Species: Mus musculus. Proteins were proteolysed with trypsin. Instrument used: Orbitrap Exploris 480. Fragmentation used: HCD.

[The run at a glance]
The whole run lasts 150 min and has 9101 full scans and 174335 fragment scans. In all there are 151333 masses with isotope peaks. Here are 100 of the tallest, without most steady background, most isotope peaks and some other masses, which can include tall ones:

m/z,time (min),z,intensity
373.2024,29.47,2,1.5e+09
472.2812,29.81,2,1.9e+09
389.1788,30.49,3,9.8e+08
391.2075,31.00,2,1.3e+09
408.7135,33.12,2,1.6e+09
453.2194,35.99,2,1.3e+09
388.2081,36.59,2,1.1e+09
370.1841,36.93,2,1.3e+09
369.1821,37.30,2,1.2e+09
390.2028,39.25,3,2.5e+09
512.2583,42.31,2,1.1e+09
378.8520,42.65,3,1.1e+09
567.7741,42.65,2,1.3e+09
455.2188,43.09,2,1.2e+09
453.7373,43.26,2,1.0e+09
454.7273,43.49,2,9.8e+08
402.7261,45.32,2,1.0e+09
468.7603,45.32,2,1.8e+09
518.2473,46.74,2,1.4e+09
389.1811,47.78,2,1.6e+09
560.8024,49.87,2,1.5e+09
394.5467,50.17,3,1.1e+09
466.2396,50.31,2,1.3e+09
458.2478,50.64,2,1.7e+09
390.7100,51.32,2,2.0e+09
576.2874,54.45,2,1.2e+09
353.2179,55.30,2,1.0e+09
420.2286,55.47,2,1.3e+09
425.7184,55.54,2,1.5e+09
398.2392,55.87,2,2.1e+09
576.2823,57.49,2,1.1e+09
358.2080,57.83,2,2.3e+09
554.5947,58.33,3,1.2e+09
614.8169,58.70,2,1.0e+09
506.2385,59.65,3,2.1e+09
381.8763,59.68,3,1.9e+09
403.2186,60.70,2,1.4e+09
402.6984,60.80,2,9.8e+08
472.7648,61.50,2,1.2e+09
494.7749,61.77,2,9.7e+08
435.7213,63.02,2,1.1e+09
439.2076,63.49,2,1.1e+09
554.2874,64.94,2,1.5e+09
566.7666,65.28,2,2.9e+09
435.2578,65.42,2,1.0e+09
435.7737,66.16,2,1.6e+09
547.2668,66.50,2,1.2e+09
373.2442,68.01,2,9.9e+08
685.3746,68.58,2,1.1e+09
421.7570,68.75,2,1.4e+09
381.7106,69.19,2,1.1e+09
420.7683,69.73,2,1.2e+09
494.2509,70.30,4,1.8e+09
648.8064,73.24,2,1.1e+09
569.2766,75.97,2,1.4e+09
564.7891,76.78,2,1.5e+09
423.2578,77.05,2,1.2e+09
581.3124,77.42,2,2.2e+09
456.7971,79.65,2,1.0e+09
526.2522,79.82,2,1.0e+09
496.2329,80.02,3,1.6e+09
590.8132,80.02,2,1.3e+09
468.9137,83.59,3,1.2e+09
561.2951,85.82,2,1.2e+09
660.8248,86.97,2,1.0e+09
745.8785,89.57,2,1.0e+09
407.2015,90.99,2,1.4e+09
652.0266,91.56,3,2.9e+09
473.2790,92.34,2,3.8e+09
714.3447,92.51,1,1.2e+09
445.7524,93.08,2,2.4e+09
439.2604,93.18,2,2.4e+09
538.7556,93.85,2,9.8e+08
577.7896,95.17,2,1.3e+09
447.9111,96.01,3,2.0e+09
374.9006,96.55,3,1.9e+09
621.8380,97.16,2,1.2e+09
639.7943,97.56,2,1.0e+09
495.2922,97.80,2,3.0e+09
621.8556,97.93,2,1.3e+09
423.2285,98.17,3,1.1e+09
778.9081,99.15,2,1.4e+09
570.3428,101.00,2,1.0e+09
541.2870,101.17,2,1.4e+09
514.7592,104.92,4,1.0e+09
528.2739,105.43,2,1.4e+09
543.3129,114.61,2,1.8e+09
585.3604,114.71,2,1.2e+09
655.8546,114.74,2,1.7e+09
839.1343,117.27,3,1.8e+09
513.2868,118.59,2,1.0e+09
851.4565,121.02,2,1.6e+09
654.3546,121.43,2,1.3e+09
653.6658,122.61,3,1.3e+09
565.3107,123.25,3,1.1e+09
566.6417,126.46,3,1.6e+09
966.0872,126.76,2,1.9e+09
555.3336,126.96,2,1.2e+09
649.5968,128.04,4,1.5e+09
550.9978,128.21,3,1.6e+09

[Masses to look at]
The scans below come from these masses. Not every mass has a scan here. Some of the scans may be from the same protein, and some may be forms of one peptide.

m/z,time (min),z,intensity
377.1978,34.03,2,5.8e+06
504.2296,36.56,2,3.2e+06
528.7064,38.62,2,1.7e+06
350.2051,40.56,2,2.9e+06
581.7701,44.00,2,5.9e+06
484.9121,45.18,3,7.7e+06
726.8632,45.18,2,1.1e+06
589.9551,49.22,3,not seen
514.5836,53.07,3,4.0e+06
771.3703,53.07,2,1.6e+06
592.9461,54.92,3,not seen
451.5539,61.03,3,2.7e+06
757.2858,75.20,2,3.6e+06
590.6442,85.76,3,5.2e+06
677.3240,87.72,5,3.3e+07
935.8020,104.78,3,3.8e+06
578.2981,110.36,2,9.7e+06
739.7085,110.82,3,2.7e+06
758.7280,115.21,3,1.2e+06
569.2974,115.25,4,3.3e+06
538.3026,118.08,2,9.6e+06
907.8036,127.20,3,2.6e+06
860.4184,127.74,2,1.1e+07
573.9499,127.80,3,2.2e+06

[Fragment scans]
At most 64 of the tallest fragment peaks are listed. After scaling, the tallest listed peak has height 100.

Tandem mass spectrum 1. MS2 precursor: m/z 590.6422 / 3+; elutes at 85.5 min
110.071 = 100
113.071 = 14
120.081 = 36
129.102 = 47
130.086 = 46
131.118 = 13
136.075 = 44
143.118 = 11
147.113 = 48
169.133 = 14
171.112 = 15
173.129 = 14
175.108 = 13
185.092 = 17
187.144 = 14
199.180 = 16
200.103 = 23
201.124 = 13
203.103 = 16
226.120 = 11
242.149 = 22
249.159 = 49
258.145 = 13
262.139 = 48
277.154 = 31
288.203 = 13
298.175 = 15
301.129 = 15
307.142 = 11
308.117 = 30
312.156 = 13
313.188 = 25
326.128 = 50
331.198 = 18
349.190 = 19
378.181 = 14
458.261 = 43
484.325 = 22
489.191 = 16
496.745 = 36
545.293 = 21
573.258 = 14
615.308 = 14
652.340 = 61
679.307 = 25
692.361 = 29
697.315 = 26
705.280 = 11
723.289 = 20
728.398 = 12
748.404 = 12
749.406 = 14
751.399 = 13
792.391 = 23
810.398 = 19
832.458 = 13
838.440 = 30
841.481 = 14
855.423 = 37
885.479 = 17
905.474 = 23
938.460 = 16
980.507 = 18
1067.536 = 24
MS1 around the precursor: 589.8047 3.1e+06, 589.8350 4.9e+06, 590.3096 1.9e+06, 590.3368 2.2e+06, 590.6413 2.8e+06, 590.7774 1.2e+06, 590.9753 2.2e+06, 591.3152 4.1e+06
Peaks accounted for: y1 +K (147.113), y3 +PS (331.198), y6 +PSH (652.340), y8 +SV (838.440), b2 +TT (203.103), b5 +IAA (458.261), y1-H2O (129.102), y1-NH3 (130.086), y3-H2O (313.188), y4-NH3++ (226.120), b2-H2O (185.092), b3-H2O (298.175), a2 (175.108), imm(H) (110.071)
Candidate: TTIAAMETISVPSHPSK [99%]

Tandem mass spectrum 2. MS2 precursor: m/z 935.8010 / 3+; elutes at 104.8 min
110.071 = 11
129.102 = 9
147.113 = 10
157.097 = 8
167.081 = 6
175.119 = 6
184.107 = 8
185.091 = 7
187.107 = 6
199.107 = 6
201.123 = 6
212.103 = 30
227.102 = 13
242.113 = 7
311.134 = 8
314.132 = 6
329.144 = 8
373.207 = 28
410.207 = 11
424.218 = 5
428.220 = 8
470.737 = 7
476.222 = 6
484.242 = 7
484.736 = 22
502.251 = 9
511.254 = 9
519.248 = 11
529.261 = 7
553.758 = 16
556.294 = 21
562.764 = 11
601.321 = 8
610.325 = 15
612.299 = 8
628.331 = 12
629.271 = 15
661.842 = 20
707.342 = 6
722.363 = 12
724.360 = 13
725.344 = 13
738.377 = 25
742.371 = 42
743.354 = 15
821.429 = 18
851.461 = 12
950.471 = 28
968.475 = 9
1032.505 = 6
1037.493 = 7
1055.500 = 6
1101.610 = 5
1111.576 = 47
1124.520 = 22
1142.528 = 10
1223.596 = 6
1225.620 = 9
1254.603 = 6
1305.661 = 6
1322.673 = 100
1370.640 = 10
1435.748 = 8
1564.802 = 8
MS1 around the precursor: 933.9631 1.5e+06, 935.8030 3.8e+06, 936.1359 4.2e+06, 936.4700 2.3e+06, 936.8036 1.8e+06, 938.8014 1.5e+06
Peaks accounted for: y1 +K (147.113), y3 +PE (373.207), y3++ (187.107), y4 +E (502.251), y5 +V (601.321), y6 +H (738.377), y7 +L (851.461), y9 +PY (1111.576), y9++ (556.294), y10 +N (1225.620), y11 +P (1322.673), y11++ (661.842), y12 +I (1435.748), y13 +E (1564.802), y18++ (1032.505), b2 +SP (185.091), b3 +G (242.113), b4 +S (329.144), b5 +V (428.220), b6 +T (529.261), b7 +V (628.331), b8 +N (742.371), b10 +PE (968.475), b11 +S (1055.500), b12 +S (1142.528), b14 +VE (1370.640), y1-H2O (129.102), y4-H2O (484.242), y11-NH3 (1305.661), b2-H2O (167.081), b4-H2O (311.134), b5-H2O (410.207), b6-H2O (511.254), b7-H2O (610.325), b8-H2O (724.360), b8-NH3 (725.344), b11-H2O (1037.493), b12-H2O (1124.520), b13-H2O (1223.596), a2 (157.097), internal-NP-CO (184.107), internal-PE-CO (199.107), internal-VT (201.123), internal-NP (212.103), internal-PE (227.102), internal-PES (314.132), internal-PNPYLH (722.363), imm(H) (110.071)
Candidate: SPGSVTVNPESSVEIPNPYLHVEPEK [80%]; else PSGSVTVNPESSVEIPNPYLHVEPEK [15%]

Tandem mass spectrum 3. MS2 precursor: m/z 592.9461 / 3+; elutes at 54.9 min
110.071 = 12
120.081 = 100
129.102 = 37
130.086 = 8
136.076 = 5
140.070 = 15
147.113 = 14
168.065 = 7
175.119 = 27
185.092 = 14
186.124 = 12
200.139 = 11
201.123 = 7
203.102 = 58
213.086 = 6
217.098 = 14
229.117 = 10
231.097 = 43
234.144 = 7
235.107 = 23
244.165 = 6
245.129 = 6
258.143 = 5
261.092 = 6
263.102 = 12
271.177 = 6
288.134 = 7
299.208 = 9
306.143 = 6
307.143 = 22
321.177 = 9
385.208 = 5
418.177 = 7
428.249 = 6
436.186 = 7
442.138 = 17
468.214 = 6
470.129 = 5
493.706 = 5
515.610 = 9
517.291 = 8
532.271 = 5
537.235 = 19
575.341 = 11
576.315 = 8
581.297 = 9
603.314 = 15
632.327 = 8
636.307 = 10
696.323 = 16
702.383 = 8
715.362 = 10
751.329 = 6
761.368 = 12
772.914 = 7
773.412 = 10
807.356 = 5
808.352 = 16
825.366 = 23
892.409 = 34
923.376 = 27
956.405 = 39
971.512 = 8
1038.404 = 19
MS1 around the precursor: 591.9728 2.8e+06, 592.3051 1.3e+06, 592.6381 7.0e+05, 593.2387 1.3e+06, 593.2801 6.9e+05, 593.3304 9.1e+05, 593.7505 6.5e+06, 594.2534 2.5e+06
Peaks accounted for: y1 +R (175.119), y4 +ELD (532.271), y5 +A (603.314), y6 +V (702.383), y7 +A (773.412), b2 +ID (229.117), b9-H2O++ (493.706), a2 (201.123), a3 (258.143), imm(H) (110.071)
Candidate: IDGHHDNQSAVAELDR [90%]
Probably co-isolated: FDDGDVTEC(cam)K, 2+, precursor 593.24. Ions: y1 (147.113), b2 (263.102), y2 (307.143), y3 (436.186), y4 (537.235), y6 (751.329), y7 (808.352), y8 (923.376), y9 (1038.404)

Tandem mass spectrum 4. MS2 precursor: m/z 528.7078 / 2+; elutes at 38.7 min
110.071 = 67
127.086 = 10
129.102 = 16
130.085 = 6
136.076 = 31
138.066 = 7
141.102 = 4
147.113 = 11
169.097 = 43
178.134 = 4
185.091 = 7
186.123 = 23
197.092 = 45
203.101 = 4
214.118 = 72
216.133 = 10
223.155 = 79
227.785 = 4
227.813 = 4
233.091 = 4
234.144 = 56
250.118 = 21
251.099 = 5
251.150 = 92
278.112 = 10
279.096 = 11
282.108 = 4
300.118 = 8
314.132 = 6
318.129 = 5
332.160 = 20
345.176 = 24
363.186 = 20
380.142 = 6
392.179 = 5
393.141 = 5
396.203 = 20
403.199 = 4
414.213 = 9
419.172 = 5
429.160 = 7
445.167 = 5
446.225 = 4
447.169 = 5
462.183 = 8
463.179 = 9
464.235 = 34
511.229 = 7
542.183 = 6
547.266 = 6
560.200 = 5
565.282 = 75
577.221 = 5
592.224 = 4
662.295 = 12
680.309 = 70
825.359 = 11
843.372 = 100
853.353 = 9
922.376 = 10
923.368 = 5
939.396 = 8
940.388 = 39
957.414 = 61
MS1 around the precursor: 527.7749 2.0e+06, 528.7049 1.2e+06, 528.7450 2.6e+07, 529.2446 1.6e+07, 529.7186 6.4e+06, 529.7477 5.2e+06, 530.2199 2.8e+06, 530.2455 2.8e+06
Peaks accounted for: no assignments
Candidate: no reliable match
A peptide near this m/z would explain some peaks: VNYDTTESK, 2+, precursor 528.75. Ions: y1 (147.113), b2 (214.118), y2 (234.144), y3 (363.186), y4 (464.235), y5 (565.282), y6 (680.309), y7 (843.372), y8 (957.414)

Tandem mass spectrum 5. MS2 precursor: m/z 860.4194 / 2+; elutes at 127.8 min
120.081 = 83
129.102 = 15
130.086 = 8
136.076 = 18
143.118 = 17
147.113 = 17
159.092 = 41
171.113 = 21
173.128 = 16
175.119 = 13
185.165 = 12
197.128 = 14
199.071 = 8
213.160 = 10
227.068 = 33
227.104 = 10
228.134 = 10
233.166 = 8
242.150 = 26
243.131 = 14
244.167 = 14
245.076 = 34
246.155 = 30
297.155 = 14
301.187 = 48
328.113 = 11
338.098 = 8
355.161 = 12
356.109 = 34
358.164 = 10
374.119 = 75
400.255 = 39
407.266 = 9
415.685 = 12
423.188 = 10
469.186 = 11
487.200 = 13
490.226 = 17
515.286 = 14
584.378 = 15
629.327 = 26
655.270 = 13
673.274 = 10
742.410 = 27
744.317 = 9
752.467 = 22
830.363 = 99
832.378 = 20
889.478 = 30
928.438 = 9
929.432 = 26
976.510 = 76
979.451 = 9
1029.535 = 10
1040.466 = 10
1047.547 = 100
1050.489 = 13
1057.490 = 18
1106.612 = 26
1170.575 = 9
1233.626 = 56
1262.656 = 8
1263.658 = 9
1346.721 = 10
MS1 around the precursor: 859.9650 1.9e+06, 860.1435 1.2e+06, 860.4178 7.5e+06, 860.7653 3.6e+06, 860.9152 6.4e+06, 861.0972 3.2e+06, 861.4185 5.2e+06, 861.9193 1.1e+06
Peaks accounted for: y1 +K (147.113), y2 +P (244.167), y3 +G (301.187), y4 +V (400.255), y5 +D (515.286), y6 +N (629.327), y7 +L (742.410), y8 +F (889.478), y9 +S (976.510), y10 +A (1047.547), y11 +W (1233.626), y12 +L (1346.721), b2 +ED (245.076), b3 +E (374.119), b4 +L (487.200), b6 +WA (744.317), y1-H2O (129.102), y1-NH3 (130.086), y10-H2O (1029.535), b2-H2O (227.068), b3-H2O (356.109), b5-H2O (655.270), internal-LN (228.134), internal-DEL (358.164), imm(F) (120.081), imm(W) (159.092)
Candidate: EDELWASFLNDVGPK [90%]
Probably co-isolated: VLPAQATEYAFAFIQVPQDEDAR, 3+, precursor 860.43. Ions: y1 (175.119), b2 (213.160), y2 (246.155), y4 (490.226), y7 (830.363), y8 (929.432), y9 (1057.490), y10 (1170.575)

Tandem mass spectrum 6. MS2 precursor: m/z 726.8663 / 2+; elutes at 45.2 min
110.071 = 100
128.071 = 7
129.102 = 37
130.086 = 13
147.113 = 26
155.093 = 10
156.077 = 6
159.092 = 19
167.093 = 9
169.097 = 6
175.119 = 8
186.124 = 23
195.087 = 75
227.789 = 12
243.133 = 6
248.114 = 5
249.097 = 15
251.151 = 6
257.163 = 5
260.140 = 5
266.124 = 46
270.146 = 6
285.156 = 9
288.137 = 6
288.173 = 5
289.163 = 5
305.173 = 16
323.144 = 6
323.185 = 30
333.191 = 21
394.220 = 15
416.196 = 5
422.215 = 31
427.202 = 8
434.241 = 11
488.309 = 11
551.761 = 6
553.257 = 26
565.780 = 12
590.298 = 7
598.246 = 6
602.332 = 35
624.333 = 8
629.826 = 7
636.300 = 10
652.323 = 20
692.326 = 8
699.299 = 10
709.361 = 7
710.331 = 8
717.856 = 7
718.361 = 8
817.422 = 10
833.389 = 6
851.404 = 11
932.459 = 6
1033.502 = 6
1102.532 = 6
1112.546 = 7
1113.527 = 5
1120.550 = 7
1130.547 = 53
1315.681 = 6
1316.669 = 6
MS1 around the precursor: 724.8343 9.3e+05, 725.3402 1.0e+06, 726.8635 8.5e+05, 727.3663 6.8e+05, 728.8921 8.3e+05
Peaks accounted for: y1 +K (147.113), y2 +W (333.191), y3 +T (434.241), y5 +PA (602.332), y7 +NT (817.422), y8 +D (932.459), y9 +T (1033.502), y10 +P (1130.547), y10++ (565.780), y11++ +K (629.826), y12 +G (1315.681), b2 +HG (195.087), b3 +K (323.185), b6 +PTD (636.300), b8 +NT (851.404), b11 +PAT (1120.550), y1-H2O (129.102), y1-NH3 (130.086), y10-H2O (1112.546), y10-NH3 (1113.527), b3-H2O (305.173), b8-H2O (833.389), b11-H2O (1102.532), b11-H2O++ (551.761), a2 (167.093), precursor-H2O++ (717.856), precursor-NH3++ (718.361), internal-PA (169.097), internal-GK (186.124), internal-TW-CO (260.140), internal-TPA (270.146), internal-TW (288.137), imm(H) (110.071), imm(W) (159.092)
Candidate: HGKPTDNTPATWK [99%]

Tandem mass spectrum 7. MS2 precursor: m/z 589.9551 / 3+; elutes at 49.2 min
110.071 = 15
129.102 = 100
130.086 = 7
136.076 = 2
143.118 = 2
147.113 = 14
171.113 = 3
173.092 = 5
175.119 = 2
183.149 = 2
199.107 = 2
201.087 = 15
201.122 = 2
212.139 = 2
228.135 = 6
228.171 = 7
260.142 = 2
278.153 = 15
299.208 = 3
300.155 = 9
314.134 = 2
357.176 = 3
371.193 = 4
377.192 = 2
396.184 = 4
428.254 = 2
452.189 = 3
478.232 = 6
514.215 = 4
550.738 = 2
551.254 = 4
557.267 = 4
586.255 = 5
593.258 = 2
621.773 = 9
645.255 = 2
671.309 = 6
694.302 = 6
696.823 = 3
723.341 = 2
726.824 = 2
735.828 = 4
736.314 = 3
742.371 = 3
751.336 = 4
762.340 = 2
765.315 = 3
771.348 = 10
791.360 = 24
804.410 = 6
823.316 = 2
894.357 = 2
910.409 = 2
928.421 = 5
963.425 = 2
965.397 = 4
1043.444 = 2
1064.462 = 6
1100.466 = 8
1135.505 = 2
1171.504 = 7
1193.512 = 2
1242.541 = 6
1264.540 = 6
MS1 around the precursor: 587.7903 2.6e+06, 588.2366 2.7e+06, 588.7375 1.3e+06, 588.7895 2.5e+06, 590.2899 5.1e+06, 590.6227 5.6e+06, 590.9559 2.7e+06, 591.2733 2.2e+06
Peaks accounted for: y1 +K (147.113), y5++ (228.135), y9++ (371.193), b3 +GEI (300.155), b4 +G (357.176), b13 (1171.504), b13++ (586.255), b14 +A (1242.541), b14++ (621.773), y1-H2O (129.102), y1-NH3 (130.086)
Candidate: GEIGEKGDSGPSGAAGPPGK [20%]; else AKVEENEQKAMEFSK [10%]; else something else [70%]

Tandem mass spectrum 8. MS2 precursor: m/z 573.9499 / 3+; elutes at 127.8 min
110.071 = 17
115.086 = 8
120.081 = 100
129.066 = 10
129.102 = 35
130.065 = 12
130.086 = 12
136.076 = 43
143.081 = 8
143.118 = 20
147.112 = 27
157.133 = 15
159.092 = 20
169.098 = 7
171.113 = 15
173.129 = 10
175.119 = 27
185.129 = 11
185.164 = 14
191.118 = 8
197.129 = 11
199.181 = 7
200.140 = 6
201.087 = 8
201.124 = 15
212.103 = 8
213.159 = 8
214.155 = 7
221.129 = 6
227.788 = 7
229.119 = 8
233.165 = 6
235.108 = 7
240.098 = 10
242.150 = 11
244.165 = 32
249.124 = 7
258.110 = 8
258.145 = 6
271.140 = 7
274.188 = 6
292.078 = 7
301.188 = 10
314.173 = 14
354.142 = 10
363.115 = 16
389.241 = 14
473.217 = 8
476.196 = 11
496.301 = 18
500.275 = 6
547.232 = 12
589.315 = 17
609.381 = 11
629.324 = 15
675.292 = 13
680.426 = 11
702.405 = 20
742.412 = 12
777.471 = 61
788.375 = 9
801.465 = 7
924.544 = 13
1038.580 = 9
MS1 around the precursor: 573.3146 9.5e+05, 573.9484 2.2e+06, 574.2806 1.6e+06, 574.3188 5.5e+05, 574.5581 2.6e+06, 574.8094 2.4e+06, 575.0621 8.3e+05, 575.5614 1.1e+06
Same neutral mass as scan 5, in a different charge state and at about the same time. Shared peaks include scan 5's y1, y2, y3, y6 and y7.
Peaks accounted for: y1 +K (147.112), y2 +P (244.165), y3 +G (301.188), y5++ +DV (258.145), y6 +N (629.324), y7 +L (742.412), y1-H2O (129.102), y1-NH3 (130.086), imm(F) (120.081), imm(W) (159.092)
Candidate: EDELWASFLNDVGPK [90%]
Probably co-isolated: C(cam)MALAQLLVEQNFPAIAIHR, 4+, precursor 574.56. Ions: y1 (175.119), b2 (292.078), b3 (363.115), b4 (476.196), y4 (496.301), b5 (547.232), y5 (609.381), b6 (675.292), y7 (777.471), b7 (788.375), y8 (924.544), y9 (1038.580)

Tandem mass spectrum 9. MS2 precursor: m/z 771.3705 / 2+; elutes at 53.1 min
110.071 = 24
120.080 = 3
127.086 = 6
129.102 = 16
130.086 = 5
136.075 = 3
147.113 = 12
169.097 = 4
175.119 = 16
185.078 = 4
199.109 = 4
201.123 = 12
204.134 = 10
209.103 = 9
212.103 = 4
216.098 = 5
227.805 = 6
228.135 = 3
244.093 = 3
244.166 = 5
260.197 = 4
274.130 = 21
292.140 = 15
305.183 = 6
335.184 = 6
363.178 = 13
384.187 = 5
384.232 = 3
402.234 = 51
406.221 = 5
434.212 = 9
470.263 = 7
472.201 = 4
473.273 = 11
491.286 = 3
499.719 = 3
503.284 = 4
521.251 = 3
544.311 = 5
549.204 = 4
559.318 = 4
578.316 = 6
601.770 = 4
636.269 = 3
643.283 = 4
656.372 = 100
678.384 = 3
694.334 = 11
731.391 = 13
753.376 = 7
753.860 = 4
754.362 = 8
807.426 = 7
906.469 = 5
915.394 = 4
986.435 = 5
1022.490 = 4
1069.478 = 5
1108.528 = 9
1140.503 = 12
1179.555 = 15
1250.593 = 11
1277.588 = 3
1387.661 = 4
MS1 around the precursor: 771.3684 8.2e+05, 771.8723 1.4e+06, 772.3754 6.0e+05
Peaks accounted for: y1 +K (147.113), y2 +G (204.134), y3 +T (305.183), y4 +P (402.234), y5 +A (473.273), y6 +A (544.311), y9 +FSQ (906.469), y11 +SD (1108.528), y12 +A (1179.555), y13 +A (1250.593), y14 +H (1387.661), y14++ (694.334), b3 +GPH (292.140), b4 +A (363.178), b5 +A (434.212), b6 +S (521.251), b7 +D (636.269), b10++ +FSQ (499.719), b11 +A (1069.478), b12 +A (1140.503), y1-H2O (129.102), y1-NH3 (130.086), b3-H2O (274.130), a2 (127.086), a4 (335.184), a5 (406.221), internal-AP (169.097), internal-PT (199.109), internal-HA (209.103), internal-SQ (216.098), imm(H) (110.071), imm(F) (120.080)
Candidate: GPHAASDFSQAAPTGK [99%]

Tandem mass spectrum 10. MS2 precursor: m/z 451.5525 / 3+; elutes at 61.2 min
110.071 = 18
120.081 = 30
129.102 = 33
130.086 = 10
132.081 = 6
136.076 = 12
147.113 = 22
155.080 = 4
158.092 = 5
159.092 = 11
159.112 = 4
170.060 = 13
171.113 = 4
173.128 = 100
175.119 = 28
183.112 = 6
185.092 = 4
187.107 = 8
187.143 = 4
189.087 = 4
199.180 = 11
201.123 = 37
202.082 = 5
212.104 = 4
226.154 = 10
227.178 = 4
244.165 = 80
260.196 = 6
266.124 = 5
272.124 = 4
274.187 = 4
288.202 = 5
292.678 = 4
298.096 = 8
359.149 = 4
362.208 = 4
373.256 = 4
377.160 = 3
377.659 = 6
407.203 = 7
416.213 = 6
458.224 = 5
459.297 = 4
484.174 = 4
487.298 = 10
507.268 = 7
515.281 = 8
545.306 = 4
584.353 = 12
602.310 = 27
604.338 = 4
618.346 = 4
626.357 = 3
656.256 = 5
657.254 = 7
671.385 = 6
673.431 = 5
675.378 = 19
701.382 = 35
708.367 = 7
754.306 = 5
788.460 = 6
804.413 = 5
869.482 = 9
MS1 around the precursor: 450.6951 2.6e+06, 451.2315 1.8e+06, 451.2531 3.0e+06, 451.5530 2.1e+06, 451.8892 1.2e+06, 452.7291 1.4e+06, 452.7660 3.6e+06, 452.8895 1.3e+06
Peaks accounted for: y1 +R (175.119), y2 +V (274.187), y3 +V (373.256), y4 +N (487.298), y5 +P (584.353), y5++ (292.678), y6 +S (671.385), y8 +PT (869.482), b3 +WC(cam)H (484.174), y1-NH3 (158.092), imm(H) (110.071), imm(W) (159.092)
Candidate: WC(cam)HPTSPNVVR [90%]

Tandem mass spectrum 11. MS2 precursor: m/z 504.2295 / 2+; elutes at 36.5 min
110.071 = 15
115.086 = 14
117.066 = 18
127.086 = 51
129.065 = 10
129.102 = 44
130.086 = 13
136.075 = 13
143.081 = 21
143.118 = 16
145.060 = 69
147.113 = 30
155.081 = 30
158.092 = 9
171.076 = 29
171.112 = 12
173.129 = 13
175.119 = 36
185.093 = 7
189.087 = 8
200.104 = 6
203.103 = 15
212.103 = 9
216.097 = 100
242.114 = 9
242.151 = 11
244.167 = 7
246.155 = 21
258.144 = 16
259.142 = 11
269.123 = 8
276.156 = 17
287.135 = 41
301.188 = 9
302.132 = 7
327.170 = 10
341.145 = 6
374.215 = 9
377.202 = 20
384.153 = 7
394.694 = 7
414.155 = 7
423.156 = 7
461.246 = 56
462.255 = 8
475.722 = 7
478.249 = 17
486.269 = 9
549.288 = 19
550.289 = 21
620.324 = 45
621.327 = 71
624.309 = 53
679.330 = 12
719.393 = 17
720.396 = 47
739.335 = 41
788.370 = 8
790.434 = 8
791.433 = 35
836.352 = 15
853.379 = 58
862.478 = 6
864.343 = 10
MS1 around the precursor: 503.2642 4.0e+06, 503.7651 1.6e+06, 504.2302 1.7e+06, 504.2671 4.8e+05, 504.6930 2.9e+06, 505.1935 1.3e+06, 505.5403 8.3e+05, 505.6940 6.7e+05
Peaks accounted for: y1 +R (175.119), y2 +A (246.155), y3 +Q (374.215), y4 +S (461.246), y5 +Y (624.309), y6 +D (739.335), y7 +N (853.379), y8++ +P (475.722), b2 +GP (155.081), b3 +N (269.123), b4 +D (384.153), y1-NH3 (158.092), y7-NH3 (836.352), a2 (127.086), internal-SQA (287.135), imm(Y) (136.075)
Candidate: GPNDYSQAR [99%]

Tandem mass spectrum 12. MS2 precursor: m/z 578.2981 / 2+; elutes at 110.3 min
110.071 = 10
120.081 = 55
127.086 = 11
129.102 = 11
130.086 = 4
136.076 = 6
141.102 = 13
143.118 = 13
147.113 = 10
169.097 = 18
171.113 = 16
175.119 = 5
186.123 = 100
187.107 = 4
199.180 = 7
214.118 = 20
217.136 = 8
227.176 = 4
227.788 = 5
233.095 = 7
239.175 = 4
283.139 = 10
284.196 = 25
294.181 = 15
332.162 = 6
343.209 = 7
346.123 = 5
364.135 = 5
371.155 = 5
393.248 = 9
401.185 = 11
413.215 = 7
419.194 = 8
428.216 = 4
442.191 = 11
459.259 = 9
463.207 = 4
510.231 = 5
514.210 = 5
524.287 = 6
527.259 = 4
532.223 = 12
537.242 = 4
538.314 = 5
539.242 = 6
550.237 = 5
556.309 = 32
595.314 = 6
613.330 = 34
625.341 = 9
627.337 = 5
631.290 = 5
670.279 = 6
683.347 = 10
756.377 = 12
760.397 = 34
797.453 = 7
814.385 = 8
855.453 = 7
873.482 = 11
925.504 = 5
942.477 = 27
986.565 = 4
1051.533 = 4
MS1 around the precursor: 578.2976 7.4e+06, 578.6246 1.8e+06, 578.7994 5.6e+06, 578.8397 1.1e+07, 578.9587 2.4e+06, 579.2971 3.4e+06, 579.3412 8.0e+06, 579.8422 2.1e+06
Peaks accounted for: y1 +K (147.113), y2 +F (294.181), y3 +V (393.248), y4 +M (524.287), y5 +T (625.341), y6 +M (756.377), y7 +V (855.453), y8 +S (942.477), b2 +NV (214.118), y1-H2O (129.102), y1-NH3 (130.086), b3-H2O (283.139), a2 (186.123), internal-VMT (332.162), internal-MTM-H2O (346.123), internal-MTM (364.135), internal-SVMT (419.194), internal-VMTM (463.207), imm(F) (120.081)
Candidate: NVSVMTMVFK [99%]
Probably co-isolated: GILLFGPPGTGK, 2+, precursor 578.84. Ions: b2 (171.113), b3 (284.196), y5 (459.259), y6 (556.309), y7 (613.330), y8 (760.397), y9 (873.482), y10 (986.565)

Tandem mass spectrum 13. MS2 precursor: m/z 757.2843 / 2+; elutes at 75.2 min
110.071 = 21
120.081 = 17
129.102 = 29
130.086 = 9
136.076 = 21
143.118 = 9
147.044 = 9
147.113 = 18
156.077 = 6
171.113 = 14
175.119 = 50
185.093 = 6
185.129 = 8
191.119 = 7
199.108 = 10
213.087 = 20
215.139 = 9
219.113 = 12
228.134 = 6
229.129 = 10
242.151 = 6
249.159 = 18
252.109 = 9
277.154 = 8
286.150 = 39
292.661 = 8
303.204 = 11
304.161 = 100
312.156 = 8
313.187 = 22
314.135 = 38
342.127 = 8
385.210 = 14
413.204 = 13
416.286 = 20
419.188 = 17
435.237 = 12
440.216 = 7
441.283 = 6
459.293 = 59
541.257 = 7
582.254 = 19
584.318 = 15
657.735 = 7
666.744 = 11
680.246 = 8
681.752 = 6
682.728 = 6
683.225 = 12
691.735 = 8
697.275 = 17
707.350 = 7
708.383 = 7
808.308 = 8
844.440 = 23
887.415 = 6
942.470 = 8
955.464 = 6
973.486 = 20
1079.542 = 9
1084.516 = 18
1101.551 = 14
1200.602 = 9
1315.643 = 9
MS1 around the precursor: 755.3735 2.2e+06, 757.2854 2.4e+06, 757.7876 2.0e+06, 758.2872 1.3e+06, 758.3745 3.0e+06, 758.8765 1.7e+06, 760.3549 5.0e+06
Peaks accounted for: no assignments
Candidate: unidentified

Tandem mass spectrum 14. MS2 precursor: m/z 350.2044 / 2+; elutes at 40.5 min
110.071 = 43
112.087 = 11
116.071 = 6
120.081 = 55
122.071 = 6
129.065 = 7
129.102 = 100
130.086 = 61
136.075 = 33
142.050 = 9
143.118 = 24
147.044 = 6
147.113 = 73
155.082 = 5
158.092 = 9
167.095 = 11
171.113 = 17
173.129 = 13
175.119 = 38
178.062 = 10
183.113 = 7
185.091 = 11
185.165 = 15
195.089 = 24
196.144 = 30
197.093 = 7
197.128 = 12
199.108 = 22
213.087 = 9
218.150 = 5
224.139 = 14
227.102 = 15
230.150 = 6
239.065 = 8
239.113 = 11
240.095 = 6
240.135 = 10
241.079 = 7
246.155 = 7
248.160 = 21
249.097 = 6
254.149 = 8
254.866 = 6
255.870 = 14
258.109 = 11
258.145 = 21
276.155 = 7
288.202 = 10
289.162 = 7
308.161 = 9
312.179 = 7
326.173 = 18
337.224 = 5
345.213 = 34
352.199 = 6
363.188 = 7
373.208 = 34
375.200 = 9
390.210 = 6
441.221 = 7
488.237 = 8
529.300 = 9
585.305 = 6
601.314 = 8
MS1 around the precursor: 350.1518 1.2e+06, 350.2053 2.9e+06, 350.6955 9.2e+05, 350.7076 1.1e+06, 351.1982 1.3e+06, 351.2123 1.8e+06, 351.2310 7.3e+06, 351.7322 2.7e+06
Peaks accounted for: y1 +K (147.113), y2 +T (248.160), y3 +P (345.213), b2 +GP (155.082), b3 +V (254.149), y1-H2O (129.102), y1-NH3 (130.086), y2-H2O (230.150)
Candidate: GPVTPTK [90%]

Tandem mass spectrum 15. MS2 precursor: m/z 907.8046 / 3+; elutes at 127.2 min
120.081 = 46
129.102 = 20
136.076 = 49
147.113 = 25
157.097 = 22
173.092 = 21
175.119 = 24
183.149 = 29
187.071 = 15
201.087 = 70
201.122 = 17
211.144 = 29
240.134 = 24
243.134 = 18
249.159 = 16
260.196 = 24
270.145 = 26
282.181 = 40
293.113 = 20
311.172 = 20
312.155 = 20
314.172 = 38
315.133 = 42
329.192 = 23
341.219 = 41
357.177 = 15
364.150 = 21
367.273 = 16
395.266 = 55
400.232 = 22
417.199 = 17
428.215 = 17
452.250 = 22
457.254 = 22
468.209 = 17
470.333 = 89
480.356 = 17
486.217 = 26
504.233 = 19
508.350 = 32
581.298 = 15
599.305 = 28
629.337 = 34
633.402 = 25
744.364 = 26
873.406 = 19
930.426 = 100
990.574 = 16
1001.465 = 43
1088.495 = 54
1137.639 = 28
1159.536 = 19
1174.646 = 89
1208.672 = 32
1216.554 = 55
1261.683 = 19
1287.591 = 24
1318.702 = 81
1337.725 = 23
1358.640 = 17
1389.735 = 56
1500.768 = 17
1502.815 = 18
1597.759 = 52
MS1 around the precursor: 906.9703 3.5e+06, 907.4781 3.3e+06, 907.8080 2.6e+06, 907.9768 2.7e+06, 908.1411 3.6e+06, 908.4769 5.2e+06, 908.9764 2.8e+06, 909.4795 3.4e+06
Peaks accounted for: y1 +R (175.119), y3 +GP (329.192), y4 +A (400.232), y5 +G (457.254), y7 +TA (629.337), y8 +D (744.364), y9 +E (873.406), y10 +G (930.426), y11 +A (1001.465), y12 +S (1088.495), y13 +A (1159.536), y14 +G (1216.554), y15 +A (1287.591), y16 +A (1358.640), y19 +PAA (1597.759), b4 (417.199), b5 +S (504.233), b3-H2O (270.145), b5-H2O (486.217), b6-H2O (599.305), internal-PAA (240.134), internal-PLA (282.181), internal-PAAA (311.172), internal-IPLA (395.266), internal-PLALL (508.350)
Candidate: SSLESIPLALLPAAAAGASAGEDTAGAGPR [99%]

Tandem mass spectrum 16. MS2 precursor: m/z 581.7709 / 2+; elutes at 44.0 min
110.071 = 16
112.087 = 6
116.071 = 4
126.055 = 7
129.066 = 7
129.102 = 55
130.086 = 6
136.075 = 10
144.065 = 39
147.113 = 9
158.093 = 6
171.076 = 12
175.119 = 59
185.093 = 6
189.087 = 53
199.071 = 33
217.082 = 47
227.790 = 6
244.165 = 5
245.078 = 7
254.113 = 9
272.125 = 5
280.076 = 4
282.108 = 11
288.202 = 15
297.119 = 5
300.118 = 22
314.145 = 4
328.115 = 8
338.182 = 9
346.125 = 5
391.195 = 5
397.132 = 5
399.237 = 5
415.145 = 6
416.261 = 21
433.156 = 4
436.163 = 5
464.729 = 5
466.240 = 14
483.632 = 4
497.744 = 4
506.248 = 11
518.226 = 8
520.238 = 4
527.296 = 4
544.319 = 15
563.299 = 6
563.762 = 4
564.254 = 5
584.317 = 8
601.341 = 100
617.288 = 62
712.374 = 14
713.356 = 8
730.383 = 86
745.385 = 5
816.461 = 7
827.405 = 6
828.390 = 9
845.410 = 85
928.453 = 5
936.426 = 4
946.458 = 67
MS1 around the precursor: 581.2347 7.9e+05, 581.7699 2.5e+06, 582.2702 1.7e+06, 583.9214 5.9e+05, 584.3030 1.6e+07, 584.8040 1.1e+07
Peaks accounted for: y1 +R (175.119), y2 +L (288.202), y3 +Q (416.261), y4 +Q (544.319), y5 +G (601.341), y6 +E (730.383), y7 +D (845.410), y8 +T (946.458), b2 +DT (217.082), b4 +TD (433.156), y1-NH3 (158.093), y3-NH3 (399.237), y4-NH3 (527.296), y5-NH3 (584.317), y6-H2O (712.374), y6-NH3 (713.356), y7-H2O (827.405), y7-NH3 (828.390), y8-H2O (928.453), y8-H2O++ (464.729), b2-H2O (199.071), b3-H2O (300.118), b4-H2O (415.145), a2 (189.087), internal-DE (245.078), internal-GQQ (314.145), internal-TDE-H2O (328.115), internal-TDE (346.125), imm(R-NH3) (112.087)
Candidate: DTTDEGQQLR [99%]

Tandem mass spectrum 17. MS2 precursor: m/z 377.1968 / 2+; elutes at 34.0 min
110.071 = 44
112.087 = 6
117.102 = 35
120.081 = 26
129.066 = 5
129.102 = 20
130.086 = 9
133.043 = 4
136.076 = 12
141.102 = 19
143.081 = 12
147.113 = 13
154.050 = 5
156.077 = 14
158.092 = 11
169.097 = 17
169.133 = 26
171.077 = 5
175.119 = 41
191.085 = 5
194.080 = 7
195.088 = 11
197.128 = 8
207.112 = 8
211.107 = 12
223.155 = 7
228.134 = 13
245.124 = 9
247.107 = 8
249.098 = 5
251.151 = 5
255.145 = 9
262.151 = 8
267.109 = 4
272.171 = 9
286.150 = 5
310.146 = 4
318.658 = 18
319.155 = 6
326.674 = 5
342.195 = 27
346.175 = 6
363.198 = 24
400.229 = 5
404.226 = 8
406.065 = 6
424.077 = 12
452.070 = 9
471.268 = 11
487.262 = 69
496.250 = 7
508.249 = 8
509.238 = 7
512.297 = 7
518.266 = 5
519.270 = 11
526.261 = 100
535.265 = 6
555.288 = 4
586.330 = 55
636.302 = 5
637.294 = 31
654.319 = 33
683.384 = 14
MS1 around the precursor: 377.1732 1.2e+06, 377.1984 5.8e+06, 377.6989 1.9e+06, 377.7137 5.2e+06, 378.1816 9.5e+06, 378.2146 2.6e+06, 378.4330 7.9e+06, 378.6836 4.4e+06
Peaks accounted for: y1 +R (175.119), y2 +S (262.151), y4 +SF (496.250), y1-NH3 (158.092), y2-NH3 (245.124), imm(R-NH3) (112.087), imm(F) (120.081)
Candidate: SGLSFSR [90%]
Probably co-isolated: APVSQPR, 2+, precursor 377.71. Ions: b2 (169.097), y2 (272.171), y3 (400.229), y4 (487.262), y5 (586.330), y6 (683.384)

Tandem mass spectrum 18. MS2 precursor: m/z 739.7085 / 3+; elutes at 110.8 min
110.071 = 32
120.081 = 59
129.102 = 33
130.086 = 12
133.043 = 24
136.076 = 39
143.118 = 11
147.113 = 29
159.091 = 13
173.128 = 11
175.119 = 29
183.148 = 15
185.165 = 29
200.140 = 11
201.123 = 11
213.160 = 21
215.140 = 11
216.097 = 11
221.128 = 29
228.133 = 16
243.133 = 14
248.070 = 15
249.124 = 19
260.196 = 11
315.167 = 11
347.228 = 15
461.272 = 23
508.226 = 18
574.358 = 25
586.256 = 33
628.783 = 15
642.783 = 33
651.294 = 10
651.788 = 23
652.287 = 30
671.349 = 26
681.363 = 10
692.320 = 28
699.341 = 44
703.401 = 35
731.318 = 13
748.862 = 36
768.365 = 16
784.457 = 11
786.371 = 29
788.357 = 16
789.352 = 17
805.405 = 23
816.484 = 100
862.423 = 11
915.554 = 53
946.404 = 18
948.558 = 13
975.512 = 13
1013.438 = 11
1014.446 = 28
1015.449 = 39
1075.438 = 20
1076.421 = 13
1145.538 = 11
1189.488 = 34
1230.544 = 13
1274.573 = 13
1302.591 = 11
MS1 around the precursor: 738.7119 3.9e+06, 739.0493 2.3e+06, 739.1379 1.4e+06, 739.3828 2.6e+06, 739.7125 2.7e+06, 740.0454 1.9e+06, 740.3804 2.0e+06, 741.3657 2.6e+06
Peaks accounted for: y1 +K (147.113), y2 +L (260.196), y3 +S (347.228), y4 +N (461.272), y5 +I (574.358), y6 +E (703.401), y7 +L (816.484), y8 +V (915.554), b5 (586.256), b6 +I (699.341), b7 +S (786.371), b8 +C(cam) (946.404), b9 +E (1075.438), b10 +N (1189.488), b11 +L (1302.591), b11++ (651.788), y1-H2O (129.102), y1-NH3 (130.086), b7-H2O (768.365), b11-H2O++ (642.783), b12-H2O++ (692.320), b13-H2O++ (748.862), a6 (671.349), a11 (1274.573), internal-IS-CO (173.128), internal-LV-CO (185.165), internal-NI-CO (200.140), internal-IS (201.123), internal-LV (213.160), internal-LE-CO (215.140), internal-NI (228.133), internal-LE (243.133), internal-SC(cam) (248.070), internal-NIS (315.167), imm(C(cam)) (133.043), b11++ isotope (652.287)
Candidate: GREENISC(cam)ENLVLEINSLK [99%]

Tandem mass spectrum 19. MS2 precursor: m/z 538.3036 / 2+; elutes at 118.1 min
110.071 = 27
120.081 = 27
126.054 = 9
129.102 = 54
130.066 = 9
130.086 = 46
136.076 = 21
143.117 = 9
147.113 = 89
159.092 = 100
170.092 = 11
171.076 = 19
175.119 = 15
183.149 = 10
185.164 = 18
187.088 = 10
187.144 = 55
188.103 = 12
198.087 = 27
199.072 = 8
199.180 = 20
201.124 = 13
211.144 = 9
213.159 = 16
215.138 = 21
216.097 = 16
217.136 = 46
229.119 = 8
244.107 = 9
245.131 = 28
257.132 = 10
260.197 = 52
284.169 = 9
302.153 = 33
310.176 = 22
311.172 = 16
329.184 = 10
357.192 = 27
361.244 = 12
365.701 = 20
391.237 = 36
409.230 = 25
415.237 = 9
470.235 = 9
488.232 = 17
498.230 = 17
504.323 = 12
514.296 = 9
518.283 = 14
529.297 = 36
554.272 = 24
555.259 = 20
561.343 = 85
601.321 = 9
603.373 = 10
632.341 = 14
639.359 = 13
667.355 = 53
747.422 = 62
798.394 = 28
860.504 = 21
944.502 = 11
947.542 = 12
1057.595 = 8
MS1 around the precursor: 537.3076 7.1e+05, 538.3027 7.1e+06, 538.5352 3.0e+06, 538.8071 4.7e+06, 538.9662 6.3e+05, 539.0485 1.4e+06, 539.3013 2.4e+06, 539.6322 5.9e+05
Peaks accounted for: y1 +K (147.113), y2 +I (260.197), y3 +M (391.237), y4 +L (504.323), y5 +G (561.343), y6 +W (747.422), y7 +L (860.504), y8 +S (947.542), b2 +QS (216.097), b3 +L (329.184), y1-H2O (129.102), y1-NH3 (130.086), y6-NH3++ (365.701), b2-H2O (198.087), b2-NH3 (199.072), b3-H2O (311.172), b4-NH3 (498.230), b5-H2O (554.272), b5-NH3 (555.259), b6-H2O (667.355), b7-H2O (798.394), a2 (188.103), precursor-H2O++ (529.297), internal-SL (201.124), internal-LM-CO (217.136), internal-WG (244.107), internal-LM (245.131), internal-GLM (302.153), internal-LWG (357.192), internal-GLMI (415.237), internal-WGLM (488.232), imm(W) (159.092)
Candidate: QSLWGLMIK [99%]

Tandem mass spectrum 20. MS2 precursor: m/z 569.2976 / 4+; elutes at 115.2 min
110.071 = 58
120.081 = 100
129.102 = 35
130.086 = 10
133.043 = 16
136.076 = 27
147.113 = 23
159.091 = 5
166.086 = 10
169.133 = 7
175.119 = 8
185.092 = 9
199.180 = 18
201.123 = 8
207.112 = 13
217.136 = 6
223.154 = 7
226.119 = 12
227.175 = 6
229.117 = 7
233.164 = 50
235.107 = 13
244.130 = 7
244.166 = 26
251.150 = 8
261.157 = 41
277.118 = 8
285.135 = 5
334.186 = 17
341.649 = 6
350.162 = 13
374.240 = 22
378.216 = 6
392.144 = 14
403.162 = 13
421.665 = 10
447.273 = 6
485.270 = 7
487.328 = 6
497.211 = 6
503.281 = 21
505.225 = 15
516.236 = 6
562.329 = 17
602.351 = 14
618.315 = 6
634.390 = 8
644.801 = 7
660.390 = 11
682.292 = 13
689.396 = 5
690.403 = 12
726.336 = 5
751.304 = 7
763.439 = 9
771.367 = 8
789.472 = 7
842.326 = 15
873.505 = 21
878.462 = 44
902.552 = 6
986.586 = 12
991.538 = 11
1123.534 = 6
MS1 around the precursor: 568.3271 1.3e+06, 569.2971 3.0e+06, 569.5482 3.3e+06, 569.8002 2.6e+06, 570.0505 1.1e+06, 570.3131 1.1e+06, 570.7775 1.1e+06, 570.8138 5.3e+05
Peaks accounted for: y1 +K (147.113), y2 +N (261.157), y3 +L (374.240), y4 +E (503.281), y5 +V (602.351), y8 +GTL (873.505), y9 +I (986.586), y10++ +H (562.329), y12++ +PV (660.390), b4 (497.211), b6 +AN (682.292), b6++ (341.649), b7 +C(cam) (842.326), b7++ (421.665), b11++ (644.801), y1-H2O (129.102), y1-NH3 (130.086), y2-NH3 (244.130), y4-H2O (485.270), b14-H2O++ (771.367), a2 (185.092), internal-VE-CO (201.123), internal-HI-CO (223.154), internal-VE (229.117), internal-HI (251.150), internal-FH (285.135), internal-PVH (334.186), internal-LPVH (447.273), imm(H) (110.071), imm(F) (120.081), imm(C(cam)) (133.043)
Candidate: DPFHANC(cam)LPVHIGTLVELNK [99%]

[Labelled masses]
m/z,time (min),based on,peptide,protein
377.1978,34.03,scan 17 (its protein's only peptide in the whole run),SGLSFSR,Stab1 (rests on one peptide)
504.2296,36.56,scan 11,GPNDYSQAR,Maged1
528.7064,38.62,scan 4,unknown,-
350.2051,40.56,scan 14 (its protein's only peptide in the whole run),GPVTPTK,Mafk (rests on one peptide)
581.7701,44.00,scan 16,DTTDEGQQLR,Eif2b5
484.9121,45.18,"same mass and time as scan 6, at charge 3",HGKPTDNTPATWK,Dkc1
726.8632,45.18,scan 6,HGKPTDNTPATWK,Dkc1
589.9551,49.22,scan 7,GEIGEKGDSGPSGAAGPPGK (only a guess),"a variant or close relative of Col9a2, if the peptide is right"
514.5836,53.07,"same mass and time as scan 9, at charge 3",GPHAASDFSQAAPTGK,Maged1
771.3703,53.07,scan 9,GPHAASDFSQAAPTGK,Maged1
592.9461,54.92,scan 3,IDGHHDNQSAVAELDR,Tp53bp2
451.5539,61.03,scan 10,WC(cam)HPTSPNVVR,Eif2b5
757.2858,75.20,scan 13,unknown,-
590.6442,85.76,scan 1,TTIAAMETISVPSHPSK,Tp53bp2
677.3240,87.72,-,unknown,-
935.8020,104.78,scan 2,SPGSVTVNPESSVEIPNPYLHVEPEK (uncertain),"Tp53bp2, if the peptide is right"
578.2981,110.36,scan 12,NVSVMTMVFK,Eif2b5
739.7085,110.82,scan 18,GREENISC(cam)ENLVLEINSLK,Eif2b5
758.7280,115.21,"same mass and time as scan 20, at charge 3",DPFHANC(cam)LPVHIGTLVELNK,Cdc16
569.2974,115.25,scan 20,DPFHANC(cam)LPVHIGTLVELNK,Cdc16
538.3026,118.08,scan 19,QSLWGLMIK,Eif2b5
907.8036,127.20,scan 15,SSLESIPLALLPAAAAGASAGEDTAGAGPR,Exoc8
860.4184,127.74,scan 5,EDELWASFLNDVGPK,Cfdp1
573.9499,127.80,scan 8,EDELWASFLNDVGPK,Cfdp1

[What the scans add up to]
- Scans 1 and 3: 2 peptides of Apoptosis-stimulating of p53 protein 2 (Tp53bp2, Q8CG79). These scans cover residues 250-265 and 756-772 of its 1128 residues. Scan 2 may belong here too.
- Scans 9 and 11: 2 peptides of Melanoma-associated antigen D1 (Maged1, Q9QYH6). These scans cover residues 92-100 and 123-138 of its 775 residues.
- Scans 10, 12, 16, 18 and 19: 5 peptides of Translation initiation factor eIF2B subunit epsilon (Eif2b5, Q8CHW4). These scans cover residues 107-117, 173-182, 508-516, 560-578 and 685-694 of its 717 residues.